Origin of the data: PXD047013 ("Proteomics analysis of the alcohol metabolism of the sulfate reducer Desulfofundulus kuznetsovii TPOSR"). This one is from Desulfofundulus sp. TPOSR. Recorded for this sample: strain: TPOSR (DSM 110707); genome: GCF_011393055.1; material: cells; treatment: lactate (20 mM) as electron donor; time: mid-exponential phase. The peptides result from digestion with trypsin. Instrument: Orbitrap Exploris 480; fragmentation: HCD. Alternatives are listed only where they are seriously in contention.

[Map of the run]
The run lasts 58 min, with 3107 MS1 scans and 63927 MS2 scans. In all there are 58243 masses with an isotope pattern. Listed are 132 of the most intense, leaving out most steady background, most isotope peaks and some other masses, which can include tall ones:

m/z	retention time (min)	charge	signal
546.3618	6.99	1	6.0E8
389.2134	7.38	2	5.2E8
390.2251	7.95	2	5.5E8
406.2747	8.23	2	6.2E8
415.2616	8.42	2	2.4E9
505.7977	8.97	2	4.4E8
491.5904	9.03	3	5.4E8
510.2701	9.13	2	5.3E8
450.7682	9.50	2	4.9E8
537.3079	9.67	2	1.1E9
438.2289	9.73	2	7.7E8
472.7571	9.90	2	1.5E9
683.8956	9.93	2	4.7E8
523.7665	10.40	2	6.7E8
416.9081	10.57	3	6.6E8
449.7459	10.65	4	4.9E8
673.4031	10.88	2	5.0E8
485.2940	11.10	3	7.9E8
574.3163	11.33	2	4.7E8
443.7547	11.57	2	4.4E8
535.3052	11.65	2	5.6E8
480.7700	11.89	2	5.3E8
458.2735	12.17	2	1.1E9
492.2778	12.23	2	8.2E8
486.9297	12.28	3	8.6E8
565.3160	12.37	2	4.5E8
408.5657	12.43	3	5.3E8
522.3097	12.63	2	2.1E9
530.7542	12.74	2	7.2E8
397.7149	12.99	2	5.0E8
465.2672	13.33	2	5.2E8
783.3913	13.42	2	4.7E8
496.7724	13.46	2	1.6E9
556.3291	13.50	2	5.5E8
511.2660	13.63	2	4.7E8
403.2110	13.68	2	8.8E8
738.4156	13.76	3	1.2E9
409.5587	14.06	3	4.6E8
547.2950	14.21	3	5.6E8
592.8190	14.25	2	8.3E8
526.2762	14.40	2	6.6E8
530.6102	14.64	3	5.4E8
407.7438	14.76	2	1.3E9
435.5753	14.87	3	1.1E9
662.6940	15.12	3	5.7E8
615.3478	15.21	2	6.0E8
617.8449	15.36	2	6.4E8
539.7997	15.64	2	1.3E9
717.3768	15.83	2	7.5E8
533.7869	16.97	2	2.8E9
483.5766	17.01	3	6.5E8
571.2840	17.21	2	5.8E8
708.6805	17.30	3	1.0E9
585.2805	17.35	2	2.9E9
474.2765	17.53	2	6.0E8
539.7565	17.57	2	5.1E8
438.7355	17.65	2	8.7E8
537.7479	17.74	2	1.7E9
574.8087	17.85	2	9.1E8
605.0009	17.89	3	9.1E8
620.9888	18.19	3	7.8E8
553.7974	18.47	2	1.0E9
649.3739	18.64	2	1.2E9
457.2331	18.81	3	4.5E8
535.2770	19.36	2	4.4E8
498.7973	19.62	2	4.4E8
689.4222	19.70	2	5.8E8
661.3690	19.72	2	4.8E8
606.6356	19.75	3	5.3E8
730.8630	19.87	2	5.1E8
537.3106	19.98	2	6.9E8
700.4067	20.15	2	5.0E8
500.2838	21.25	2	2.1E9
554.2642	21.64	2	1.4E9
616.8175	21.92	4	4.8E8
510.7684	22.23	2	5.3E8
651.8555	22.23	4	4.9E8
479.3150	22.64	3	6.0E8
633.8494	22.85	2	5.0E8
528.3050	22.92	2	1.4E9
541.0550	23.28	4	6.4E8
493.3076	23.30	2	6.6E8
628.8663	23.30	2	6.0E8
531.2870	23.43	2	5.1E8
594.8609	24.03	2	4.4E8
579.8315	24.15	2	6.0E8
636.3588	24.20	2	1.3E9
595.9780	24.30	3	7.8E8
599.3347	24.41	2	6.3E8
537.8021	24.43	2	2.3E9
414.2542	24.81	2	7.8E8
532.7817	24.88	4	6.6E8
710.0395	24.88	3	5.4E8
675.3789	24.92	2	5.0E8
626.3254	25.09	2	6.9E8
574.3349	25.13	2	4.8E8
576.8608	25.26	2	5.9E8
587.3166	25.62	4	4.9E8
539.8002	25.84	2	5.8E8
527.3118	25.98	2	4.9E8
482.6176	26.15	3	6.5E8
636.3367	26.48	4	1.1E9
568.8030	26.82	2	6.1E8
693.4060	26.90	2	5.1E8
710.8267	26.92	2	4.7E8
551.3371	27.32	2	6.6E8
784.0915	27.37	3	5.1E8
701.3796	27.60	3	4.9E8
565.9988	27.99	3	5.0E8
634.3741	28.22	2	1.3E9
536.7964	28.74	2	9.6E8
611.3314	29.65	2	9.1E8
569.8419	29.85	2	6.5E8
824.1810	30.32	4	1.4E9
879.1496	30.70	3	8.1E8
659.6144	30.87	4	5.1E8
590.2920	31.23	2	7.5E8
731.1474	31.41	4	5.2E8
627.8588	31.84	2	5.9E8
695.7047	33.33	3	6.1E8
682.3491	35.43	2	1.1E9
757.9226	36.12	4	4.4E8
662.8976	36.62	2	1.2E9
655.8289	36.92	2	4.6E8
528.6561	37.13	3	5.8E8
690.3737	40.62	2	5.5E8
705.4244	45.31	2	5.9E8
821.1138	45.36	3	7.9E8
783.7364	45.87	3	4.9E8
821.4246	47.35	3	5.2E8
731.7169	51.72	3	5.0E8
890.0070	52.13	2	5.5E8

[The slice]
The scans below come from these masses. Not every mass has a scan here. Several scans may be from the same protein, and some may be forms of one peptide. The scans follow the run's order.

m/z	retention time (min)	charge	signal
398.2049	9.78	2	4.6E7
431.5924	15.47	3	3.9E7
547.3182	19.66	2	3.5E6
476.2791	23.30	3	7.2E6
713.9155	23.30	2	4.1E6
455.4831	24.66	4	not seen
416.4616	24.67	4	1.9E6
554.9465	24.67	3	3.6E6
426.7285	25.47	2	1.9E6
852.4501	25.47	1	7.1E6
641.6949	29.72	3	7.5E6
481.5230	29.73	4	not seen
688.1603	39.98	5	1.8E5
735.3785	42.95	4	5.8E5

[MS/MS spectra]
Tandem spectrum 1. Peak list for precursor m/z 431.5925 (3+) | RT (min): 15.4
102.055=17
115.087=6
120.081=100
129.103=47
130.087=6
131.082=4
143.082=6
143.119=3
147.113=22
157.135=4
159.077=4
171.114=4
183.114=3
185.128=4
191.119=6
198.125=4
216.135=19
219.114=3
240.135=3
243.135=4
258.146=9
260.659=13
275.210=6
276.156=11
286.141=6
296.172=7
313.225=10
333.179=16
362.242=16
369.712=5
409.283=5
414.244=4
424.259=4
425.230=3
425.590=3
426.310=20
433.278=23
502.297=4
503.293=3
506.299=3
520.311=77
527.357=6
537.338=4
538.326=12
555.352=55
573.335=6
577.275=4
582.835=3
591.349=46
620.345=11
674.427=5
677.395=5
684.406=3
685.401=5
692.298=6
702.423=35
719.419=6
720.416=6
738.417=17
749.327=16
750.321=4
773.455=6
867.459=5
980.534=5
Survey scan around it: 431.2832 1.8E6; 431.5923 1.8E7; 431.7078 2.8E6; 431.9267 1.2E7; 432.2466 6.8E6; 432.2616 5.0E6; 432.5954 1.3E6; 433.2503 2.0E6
What each peak is: {"y1+ +K": 147.113, "y2+ +K": 275.210, "y3+ +S": 362.242, "y4+ +A": 433.278, "y5+ +S": 520.311, "y5++": 260.659, "y6+ +A": 591.349, "y7+ +F": 738.417, "y7++": 369.712, "y8+ +E": 867.459, "y11++ +AIL": 582.835, "b3+ +KAI": 313.225, "b4+ +L": 426.310, "b5+ +E": 555.352, "b6+ +F": 702.423, "b7+ +A": 773.455, "y1-H2O+": 129.103, "y1-NH3+": 130.087, "y5-H2O+": 502.297, "y6-H2O+": 573.335, "y8-H2O++": 425.230, "b2-NH3+": 183.114, "b4-NH3+": 409.283, "b5-H2O+": 537.338, "b5-NH3+": 538.326, "b6-H2O+": 684.406, "b6-NH3+": 685.401, "a5+": 527.357, "a6+": 674.427, "parent-H2O+++": 425.590, "int AS-CO": 131.082, "int AI-CO": 157.135, "int AS": 159.077, "int AI": 185.128, "int FA-CO": 191.119, "int SK-H2O": 198.125, "int SK": 216.135, "int FA": 219.114, "int LE": 243.135, "Imm-E": 102.055, "Imm-F": 120.081}
Interpretation: KAILEFASASKK - 99%

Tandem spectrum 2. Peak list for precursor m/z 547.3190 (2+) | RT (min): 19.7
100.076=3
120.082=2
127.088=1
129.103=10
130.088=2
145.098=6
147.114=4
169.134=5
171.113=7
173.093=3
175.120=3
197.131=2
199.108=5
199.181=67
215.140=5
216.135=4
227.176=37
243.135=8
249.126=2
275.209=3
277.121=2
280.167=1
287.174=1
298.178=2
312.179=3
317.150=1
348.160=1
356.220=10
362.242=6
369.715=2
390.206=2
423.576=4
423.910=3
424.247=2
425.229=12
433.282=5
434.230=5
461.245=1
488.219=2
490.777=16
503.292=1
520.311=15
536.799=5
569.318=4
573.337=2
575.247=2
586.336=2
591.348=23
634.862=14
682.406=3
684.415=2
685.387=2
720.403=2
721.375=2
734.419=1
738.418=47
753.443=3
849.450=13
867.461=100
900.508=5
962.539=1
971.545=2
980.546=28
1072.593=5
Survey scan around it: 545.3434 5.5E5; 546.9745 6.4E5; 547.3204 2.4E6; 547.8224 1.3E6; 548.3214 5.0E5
Against scan 1, this peptide measures about 199.13 Da lighter. Recurring here: that scan's y2+, y3+, y4+, y5+, y6+, y7+, y7++ and y8+. Shifted by that mass: scan 1's b4+ to 227.176 (b2+ here), b5+ to 356.220 (b3+ here), b6+ to 503.292 (b4+ here).
What each peak is: {"y1+ +K": 147.114, "y2+ +K": 275.209, "y3+ +S": 362.242, "y4+ +A": 433.282, "y5+ +S": 520.311, "y6+ +A": 591.348, "y7+ +F": 738.418, "y7++": 369.715, "y8+ +E": 867.461, "y8++": 434.230, "y9+ +L": 980.546, "y9++": 490.777, "b2+ +IL": 227.176, "b3+ +E": 356.220, "b4+ +F": 503.292, "y1-H2O+": 129.103, "y1-NH3+": 130.088, "y6-H2O+": 573.337, "y6-H2O++": 287.174, "y7-H2O+": 720.403, "y8-H2O+": 849.450, "y8-H2O++": 425.229, "y9-H2O+": 962.539, "a2+": 199.181, "int LE-CO": 215.140, "int SK": 216.135, "int LE": 243.135, "int EF-CO": 249.126, "int EF": 277.121, "int ASAS": 317.150, "int EFA": 348.160, "int LEF": 390.206, "int LEFA": 461.245, "Imm-F": 120.082}
Interpretation: ILEFASASKK - 99%

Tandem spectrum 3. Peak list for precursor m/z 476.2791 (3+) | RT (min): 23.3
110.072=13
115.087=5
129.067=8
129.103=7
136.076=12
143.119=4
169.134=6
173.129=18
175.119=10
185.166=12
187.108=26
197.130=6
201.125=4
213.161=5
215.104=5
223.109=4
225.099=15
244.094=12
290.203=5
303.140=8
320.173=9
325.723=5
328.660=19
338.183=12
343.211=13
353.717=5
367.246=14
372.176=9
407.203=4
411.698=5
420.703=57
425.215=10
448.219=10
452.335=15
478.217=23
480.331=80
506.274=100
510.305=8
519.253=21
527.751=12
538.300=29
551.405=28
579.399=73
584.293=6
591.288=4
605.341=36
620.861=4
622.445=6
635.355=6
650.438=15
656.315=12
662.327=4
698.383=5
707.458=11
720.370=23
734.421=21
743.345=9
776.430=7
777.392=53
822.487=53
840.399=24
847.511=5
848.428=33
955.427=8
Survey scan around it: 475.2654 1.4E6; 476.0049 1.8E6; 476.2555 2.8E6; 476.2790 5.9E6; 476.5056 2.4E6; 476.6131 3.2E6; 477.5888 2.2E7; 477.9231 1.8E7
What each peak is: {"y2+ +PA": 187.108, "y3+ +R": 343.211, "y4+ +Y": 506.274, "y5+ +V": 605.341, "y6+ +D": 720.370, "y7+ +G": 777.392, "y8+ +A": 848.428, "b3+ +RPL": 367.246, "b4+ +L": 480.331, "b5+ +V": 579.399, "b5++": 290.203, "b6+ +A": 650.438, "b6++": 325.723, "b7+ +G": 707.458, "b8+ +D": 822.487, "b11++ +VYR": 620.861, "b3-H2O++": 175.119, "a4+": 452.335, "a5+": 551.405, "a6+": 622.445, "int AG": 129.067, "int LV-CO": 185.166, "int LV": 213.161, "int DV": 215.104, "int AGD": 244.094, "int YR": 320.173, "Imm-Y": 136.076}
Interpretation: RPLLVAGDVYRPA - 99%

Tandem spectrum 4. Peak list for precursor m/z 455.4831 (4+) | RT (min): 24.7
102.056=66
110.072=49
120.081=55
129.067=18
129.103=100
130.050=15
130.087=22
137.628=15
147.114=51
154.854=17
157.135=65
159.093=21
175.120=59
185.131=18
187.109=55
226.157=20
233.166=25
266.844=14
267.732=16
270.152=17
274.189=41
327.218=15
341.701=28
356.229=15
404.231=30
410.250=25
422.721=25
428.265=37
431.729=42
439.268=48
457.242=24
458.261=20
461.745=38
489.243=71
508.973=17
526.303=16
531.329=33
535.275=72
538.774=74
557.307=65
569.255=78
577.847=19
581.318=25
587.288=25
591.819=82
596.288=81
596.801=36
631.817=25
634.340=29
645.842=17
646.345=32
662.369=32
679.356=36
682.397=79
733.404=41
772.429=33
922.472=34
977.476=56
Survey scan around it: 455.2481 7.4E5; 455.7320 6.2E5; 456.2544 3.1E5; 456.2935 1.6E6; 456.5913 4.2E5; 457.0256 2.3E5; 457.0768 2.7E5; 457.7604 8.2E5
What each peak is: {"y1+ +R": 175.120, "y2+ +V": 274.189, "y4+ +KE": 531.329, "y5+ +M": 662.369, "y6+ +A": 733.404, "y7++ +E": 431.729, "y8+ +D": 977.476, "y8++": 489.243, "y9++ +V": 538.774, "y10++ +D": 596.288, "y11++ +A": 631.817, "b3+ +GRL": 327.218, "b4+ +T": 428.265, "b5+ +E": 557.307, "y7-H2O++": 422.721, "y10-H2O++": 587.288, "b4-H2O+": 410.250, "b5-H2O++": 270.152, "Imm-E": 102.056}
Interpretation: GRLTEADVDEAMKEVR - 99%

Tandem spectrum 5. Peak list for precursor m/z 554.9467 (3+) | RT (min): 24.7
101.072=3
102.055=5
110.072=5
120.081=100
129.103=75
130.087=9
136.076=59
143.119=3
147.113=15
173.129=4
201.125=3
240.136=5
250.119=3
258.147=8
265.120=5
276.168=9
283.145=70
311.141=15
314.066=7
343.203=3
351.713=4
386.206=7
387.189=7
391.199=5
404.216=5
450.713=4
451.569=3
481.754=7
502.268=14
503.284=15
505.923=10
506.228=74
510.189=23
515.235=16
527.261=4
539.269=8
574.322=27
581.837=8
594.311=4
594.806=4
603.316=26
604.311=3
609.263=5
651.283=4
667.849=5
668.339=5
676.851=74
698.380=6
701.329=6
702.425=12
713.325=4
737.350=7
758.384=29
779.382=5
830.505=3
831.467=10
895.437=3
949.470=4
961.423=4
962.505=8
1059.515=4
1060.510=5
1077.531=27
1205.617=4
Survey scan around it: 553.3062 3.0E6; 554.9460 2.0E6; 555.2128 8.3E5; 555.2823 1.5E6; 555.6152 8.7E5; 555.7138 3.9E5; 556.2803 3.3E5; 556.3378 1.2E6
What each peak is: {"y1+ +K": 147.113, "y3+ +QE": 404.216, "y4+ +V": 503.284, "y5+ +A": 574.322, "y6++ +K": 351.713, "y7+ +E": 831.467, "y8+ +M": 962.505, "y8++": 481.754, "y9+ +D": 1077.531, "y9++": 539.269, "y10+ +K": 1205.617, "y10++": 603.316, "y11++ +F": 676.851, "y11+++": 451.569, "y12++ +Y": 758.384, "y12+++": 505.923, "b2+ +FY": 311.141, "b5+ +FKD": 701.329, "b7+ +ME": 961.423, "y1-H2O+": 129.103, "y1-NH3+": 130.087, "y2-H2O+": 258.147, "y3-H2O+": 386.206, "y3-NH3+": 387.189, "y6-NH3++": 343.203, "y9-H2O+": 1059.515, "y9-NH3+": 1060.510, "y10-H2O++": 594.311, "y10-NH3++": 594.806, "y11-H2O++": 667.849, "y11-NH3++": 668.339, "a2+": 283.145, "int FKD": 391.199, "Imm-Q": 101.072, "Imm-E": 102.055, "Imm-F": 120.081, "Imm-Y": 136.076}
Interpretation: FYFKDMEKAVQEK - 99%

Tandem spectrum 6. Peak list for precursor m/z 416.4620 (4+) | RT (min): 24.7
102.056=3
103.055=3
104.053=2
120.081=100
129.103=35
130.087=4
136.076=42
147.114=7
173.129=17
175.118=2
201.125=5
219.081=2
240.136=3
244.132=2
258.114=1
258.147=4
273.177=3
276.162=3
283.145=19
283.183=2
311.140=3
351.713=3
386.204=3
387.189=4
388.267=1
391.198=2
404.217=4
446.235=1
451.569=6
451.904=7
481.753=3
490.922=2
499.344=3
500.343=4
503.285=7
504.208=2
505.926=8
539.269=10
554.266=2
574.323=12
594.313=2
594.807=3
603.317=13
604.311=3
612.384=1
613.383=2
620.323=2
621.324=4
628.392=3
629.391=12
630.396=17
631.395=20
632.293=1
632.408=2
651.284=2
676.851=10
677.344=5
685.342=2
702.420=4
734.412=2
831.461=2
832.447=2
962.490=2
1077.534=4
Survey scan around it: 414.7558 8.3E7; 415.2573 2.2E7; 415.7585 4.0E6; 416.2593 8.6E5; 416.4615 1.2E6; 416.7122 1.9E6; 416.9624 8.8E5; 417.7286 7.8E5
The same neutral mass as scan 5, at another charge and at about the same time. Shared peaks include scan 5's y7+, y8++, y9+, y9++, y10++, y11++, y11+++ and y12+++.
What each peak is: {"y1+ +K": 147.114, "y3+ +QE": 404.217, "y4+ +V": 503.285, "y5+ +A": 574.323, "y6+ +K": 702.420, "y6++": 351.713, "y7+ +E": 831.461, "y8++ +M": 481.753, "y9+ +D": 1077.534, "y9++": 539.269, "y10++ +K": 603.317, "y11++ +F": 676.851, "y11+++": 451.569, "y12+++ +Y": 505.926, "b2+ +FY": 311.140, "y1-H2O+": 129.103, "y1-NH3+": 130.087, "y2-H2O+": 258.147, "y3-H2O+": 386.204, "y3-NH3+": 387.189, "y10-H2O++": 594.313, "y10-NH3++": 594.807, "b11-H2O++": 685.342, "a2+": 283.145, "int KD": 244.132, "int FKD": 391.198, "int YFKD": 554.266, "Imm-E": 102.056, "Imm-M": 104.053, "Imm-F": 120.081, "Imm-Y": 136.076, "y11+++ isotope": 451.904}
Interpretation: FYFKDMEKAVQEK - 99%

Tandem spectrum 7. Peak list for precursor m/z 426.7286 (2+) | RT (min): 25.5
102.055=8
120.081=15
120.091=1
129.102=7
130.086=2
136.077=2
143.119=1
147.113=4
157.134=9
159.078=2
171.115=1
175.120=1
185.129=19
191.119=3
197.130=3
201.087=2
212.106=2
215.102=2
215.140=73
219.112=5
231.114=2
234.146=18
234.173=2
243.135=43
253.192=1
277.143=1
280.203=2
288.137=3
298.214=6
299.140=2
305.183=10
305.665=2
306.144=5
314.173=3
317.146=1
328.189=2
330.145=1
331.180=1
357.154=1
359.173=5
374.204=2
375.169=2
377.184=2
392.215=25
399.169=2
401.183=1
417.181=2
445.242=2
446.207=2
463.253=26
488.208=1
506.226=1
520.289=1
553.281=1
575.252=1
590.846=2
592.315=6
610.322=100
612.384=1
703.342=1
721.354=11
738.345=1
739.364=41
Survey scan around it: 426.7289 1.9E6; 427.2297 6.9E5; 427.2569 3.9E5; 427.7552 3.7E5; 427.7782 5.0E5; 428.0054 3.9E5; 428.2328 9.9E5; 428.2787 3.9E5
What each peak is: {"y1+ +K": 147.113, "y2+ +S": 234.146, "y3+ +A": 305.183, "y4+ +S": 392.215, "y5+ +A": 463.253, "y6+ +F": 610.322, "y6++": 305.665, "y7+ +E": 739.364, "b2+ +LE": 243.135, "y1-H2O+": 129.102, "y1-NH3+": 130.086, "y4-H2O+": 374.204, "y5-H2O+": 445.242, "y6-H2O+": 592.315, "y7-H2O+": 721.354, "a2+": 215.140, "int AS": 159.078, "int FA-CO": 191.119, "int FA": 219.112, "int FAS-H2O": 288.137, "int FAS": 306.144, "int ASAS": 317.146, "int FASA": 377.184, "Imm-E": 102.055, "Imm-F": 120.081}
Interpretation: LEFASASK - 99%

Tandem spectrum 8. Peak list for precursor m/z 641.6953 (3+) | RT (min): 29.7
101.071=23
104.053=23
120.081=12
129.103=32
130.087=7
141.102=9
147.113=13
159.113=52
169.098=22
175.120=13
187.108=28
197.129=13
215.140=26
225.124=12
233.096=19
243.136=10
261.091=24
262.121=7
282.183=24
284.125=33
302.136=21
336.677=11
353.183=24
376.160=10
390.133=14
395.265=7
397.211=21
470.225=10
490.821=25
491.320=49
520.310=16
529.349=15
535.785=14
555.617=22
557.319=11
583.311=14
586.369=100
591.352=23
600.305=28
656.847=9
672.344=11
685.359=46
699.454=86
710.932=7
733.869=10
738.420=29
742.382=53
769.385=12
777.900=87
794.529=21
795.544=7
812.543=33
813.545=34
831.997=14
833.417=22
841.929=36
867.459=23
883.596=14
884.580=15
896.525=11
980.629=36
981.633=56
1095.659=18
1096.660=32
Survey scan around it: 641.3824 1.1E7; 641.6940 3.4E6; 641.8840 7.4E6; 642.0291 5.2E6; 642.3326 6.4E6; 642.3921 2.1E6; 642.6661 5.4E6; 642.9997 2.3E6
Relative to scan 1, this peptide measures about 630.31 Da heavier. Shared peaks include that scan's y1+, y5+, y6+, y7+ and y8+.
What each peak is: {"y1+ +K": 147.113, "y5+": 520.310, "y6+ +A": 591.352, "y7+ +F": 738.420, "y8+ +E": 867.459, "y13++": 710.932, "y15++ +EI": 831.997, "y16++ +E": 896.525, "b2+ +ME": 261.091, "b3+ +E": 390.133, "y1-H2O+": 129.103, "y1-NH3+": 130.087, "b6-NH3+": 742.382, "a2+": 233.096, "Imm-M": 104.053, "Imm-F": 120.081}
Interpretation: MEEIKKAILEFASASKK - 99%

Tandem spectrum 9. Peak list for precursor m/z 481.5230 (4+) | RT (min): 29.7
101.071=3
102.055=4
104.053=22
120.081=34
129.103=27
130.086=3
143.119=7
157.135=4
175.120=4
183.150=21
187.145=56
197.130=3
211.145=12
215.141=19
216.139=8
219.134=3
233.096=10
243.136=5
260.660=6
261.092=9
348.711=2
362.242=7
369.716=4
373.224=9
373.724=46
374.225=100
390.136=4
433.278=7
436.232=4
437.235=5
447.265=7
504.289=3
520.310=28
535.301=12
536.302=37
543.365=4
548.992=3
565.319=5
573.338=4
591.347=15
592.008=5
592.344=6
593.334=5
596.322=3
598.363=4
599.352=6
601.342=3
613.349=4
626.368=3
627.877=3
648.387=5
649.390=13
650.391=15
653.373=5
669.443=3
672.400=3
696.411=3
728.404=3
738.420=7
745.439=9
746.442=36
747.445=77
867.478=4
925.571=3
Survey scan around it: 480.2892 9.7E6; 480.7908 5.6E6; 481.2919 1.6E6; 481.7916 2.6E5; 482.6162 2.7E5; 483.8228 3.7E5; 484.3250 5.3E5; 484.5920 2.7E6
The same neutral mass as scan 8, at another charge and at about the same time. Recurring here: that scan's b2+, b3+, y5+, y6+ and y7+.
What each peak is: {"y3+ +SKK": 362.242, "y4+ +A": 433.278, "y5+ +S": 520.310, "y5++": 260.660, "y6+ +A": 591.347, "y7+ +F": 738.420, "y7++": 369.716, "b2+ +ME": 261.092, "b3+ +E": 390.136, "b10++": 593.334, "y1-H2O+": 129.103, "y1-NH3+": 130.086, "y6-H2O+": 573.338, "a2+": 233.096, "Imm-E": 102.055, "Imm-M": 104.053, "Imm-F": 120.081}
Interpretation: MEEIKKAILEFASASKK - 90%

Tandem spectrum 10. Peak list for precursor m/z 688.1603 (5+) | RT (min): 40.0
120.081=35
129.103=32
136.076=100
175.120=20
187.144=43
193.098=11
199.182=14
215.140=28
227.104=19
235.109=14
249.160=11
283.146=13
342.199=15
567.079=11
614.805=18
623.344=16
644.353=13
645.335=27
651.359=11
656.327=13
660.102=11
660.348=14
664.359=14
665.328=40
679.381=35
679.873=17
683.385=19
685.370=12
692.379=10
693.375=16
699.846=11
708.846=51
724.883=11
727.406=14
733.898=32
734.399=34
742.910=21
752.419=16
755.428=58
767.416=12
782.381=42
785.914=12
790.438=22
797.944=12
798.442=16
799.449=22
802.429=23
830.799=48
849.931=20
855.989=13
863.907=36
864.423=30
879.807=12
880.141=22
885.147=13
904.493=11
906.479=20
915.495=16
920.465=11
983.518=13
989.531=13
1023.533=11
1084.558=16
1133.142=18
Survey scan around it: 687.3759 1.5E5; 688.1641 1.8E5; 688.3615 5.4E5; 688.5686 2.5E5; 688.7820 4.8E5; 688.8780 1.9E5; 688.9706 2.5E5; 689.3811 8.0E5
What each peak is: {"y1+ +R": 175.120, "y9+": 1084.558, "y11++ +GS": 614.805, "y12++ +T": 665.328, "y13++ +S": 708.846, "y14++ +F": 782.381, "y15++ +Y": 863.907, "y16++ +I": 920.465, "b13++": 692.379, "b14++ +T": 742.910, "b15++ +L": 799.449, "b16++ +I": 855.989, "y12-H2O++": 656.327, "y13-H2O++": 699.846, "b13-H2O++": 683.385, "b14-H2O++": 733.898, "b14-NH3++": 734.399, "b15-H2O++": 790.438, "a2+": 215.140, "int FS": 235.109, "Imm-F": 120.081, "Imm-Y": 136.076}
Interpretation: EIKKAASELINEGTLIYFSTGSTTMYGLKDR - 90%

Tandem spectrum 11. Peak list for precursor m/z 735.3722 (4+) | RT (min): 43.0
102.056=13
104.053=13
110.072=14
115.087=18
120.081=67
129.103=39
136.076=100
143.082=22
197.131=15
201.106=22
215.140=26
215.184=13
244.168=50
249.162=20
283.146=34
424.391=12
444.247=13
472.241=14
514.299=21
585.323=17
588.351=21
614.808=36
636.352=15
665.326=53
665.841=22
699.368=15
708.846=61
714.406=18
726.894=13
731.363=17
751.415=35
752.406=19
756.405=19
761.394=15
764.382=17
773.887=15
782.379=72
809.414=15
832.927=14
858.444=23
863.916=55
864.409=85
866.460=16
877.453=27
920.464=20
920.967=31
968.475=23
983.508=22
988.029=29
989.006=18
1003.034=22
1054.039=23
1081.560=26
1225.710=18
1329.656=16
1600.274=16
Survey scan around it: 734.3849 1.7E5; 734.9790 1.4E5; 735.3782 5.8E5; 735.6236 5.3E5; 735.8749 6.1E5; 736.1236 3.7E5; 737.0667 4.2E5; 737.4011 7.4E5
Compared with scan 10, the neutral mass is about 498.31 Da lighter. The peaks in common include that scan's y11++, y12++, y13++, y14++, y15++ and y16++.
What each peak is: {"y5+": 588.351, "y6+ +Y": 751.415, "y8+ +TM": 983.508, "y11++ +GST": 614.808, "y12+ +T": 1329.656, "y12++": 665.326, "y13++ +S": 708.846, "y14++ +F": 782.379, "y15++ +Y": 863.916, "y16++ +I": 920.464, "b2+ +AA": 143.082, "b5+ +SEL": 472.241, "b6+ +I": 585.323, "b7+ +N": 699.368, "y4-NH3+": 514.299, "b10-H2O+": 968.475, "b11-H2O+": 1081.560, "a2+": 115.087, "a5+": 444.247, "int TL-H2O": 197.131, "int TL": 215.140, "Imm-E": 102.056, "Imm-M": 104.053, "Imm-F": 120.081, "Imm-Y": 136.076, "y15++ isotope": 864.409, "y16++ isotope": 920.967}
Interpretation: AASELINEGTLIYFSTGSTTMYGLKDR - 99%

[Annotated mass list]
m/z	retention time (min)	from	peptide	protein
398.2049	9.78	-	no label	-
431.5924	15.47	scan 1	KAILEFASASKK	Dissimilatory sulfite reductase D (DsrD) (A0A1M6DA61)
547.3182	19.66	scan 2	ILEFASASKK	Dissimilatory sulfite reductase D (DsrD) (A0A1M6DA61)
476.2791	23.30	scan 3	RPLLVAGDVYRPA	a variant or close relative of ffh
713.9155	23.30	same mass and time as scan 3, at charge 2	RPLLVAGDVYRPA	a variant or close relative of ffh
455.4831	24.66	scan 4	GRLTEADVDEAMKEVR	ffh
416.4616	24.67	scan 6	FYFKDMEKAVQEK	Dissimilatory sulfite reductase D (DsrD) (A0A1M6DA61)
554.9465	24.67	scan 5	FYFKDMEKAVQEK	Dissimilatory sulfite reductase D (DsrD) (A0A1M6DA61)
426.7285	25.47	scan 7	LEFASASK	Dissimilatory sulfite reductase D (DsrD) (A0A1M6DA61)
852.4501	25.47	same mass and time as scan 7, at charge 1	LEFASASK	Dissimilatory sulfite reductase D (DsrD) (A0A1M6DA61)
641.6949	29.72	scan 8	MEEIKKAILEFASASKK	Dissimilatory sulfite reductase D (DsrD) (A0A1M6DA61)
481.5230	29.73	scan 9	MEEIKKAILEFASASKK	Dissimilatory sulfite reductase D (DsrD) (A0A1M6DA61)
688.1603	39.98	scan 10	EIKKAASELINEGTLIYFSTGSTTMYGLKDR	Dissimilatory sulfite reductase D (DsrD) (A0A1M6DA61)
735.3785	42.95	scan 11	AASELINEGTLIYFSTGSTTMYGLKDR	Dissimilatory sulfite reductase D (DsrD) (A0A1M6DA61)

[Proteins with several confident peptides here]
- Scans 1, 2, 5, 6, 7, 8, 9, 10 and 11: 7 peptides of Dissimilatory sulfite reductase D (DsrD) (SAMN02745219_00874, A0A1M6DA61, Desulfofundulus thermosubterraneus). These scans cover residues 1-17, 20-32 and 40-70 of its 78 residues.
- Scans 3 and 4: 2 peptides of Signal recognition particle protein (ffh, A0A1M6KU80, Desulfofundulus thermosubterraneus) or of its close relatives.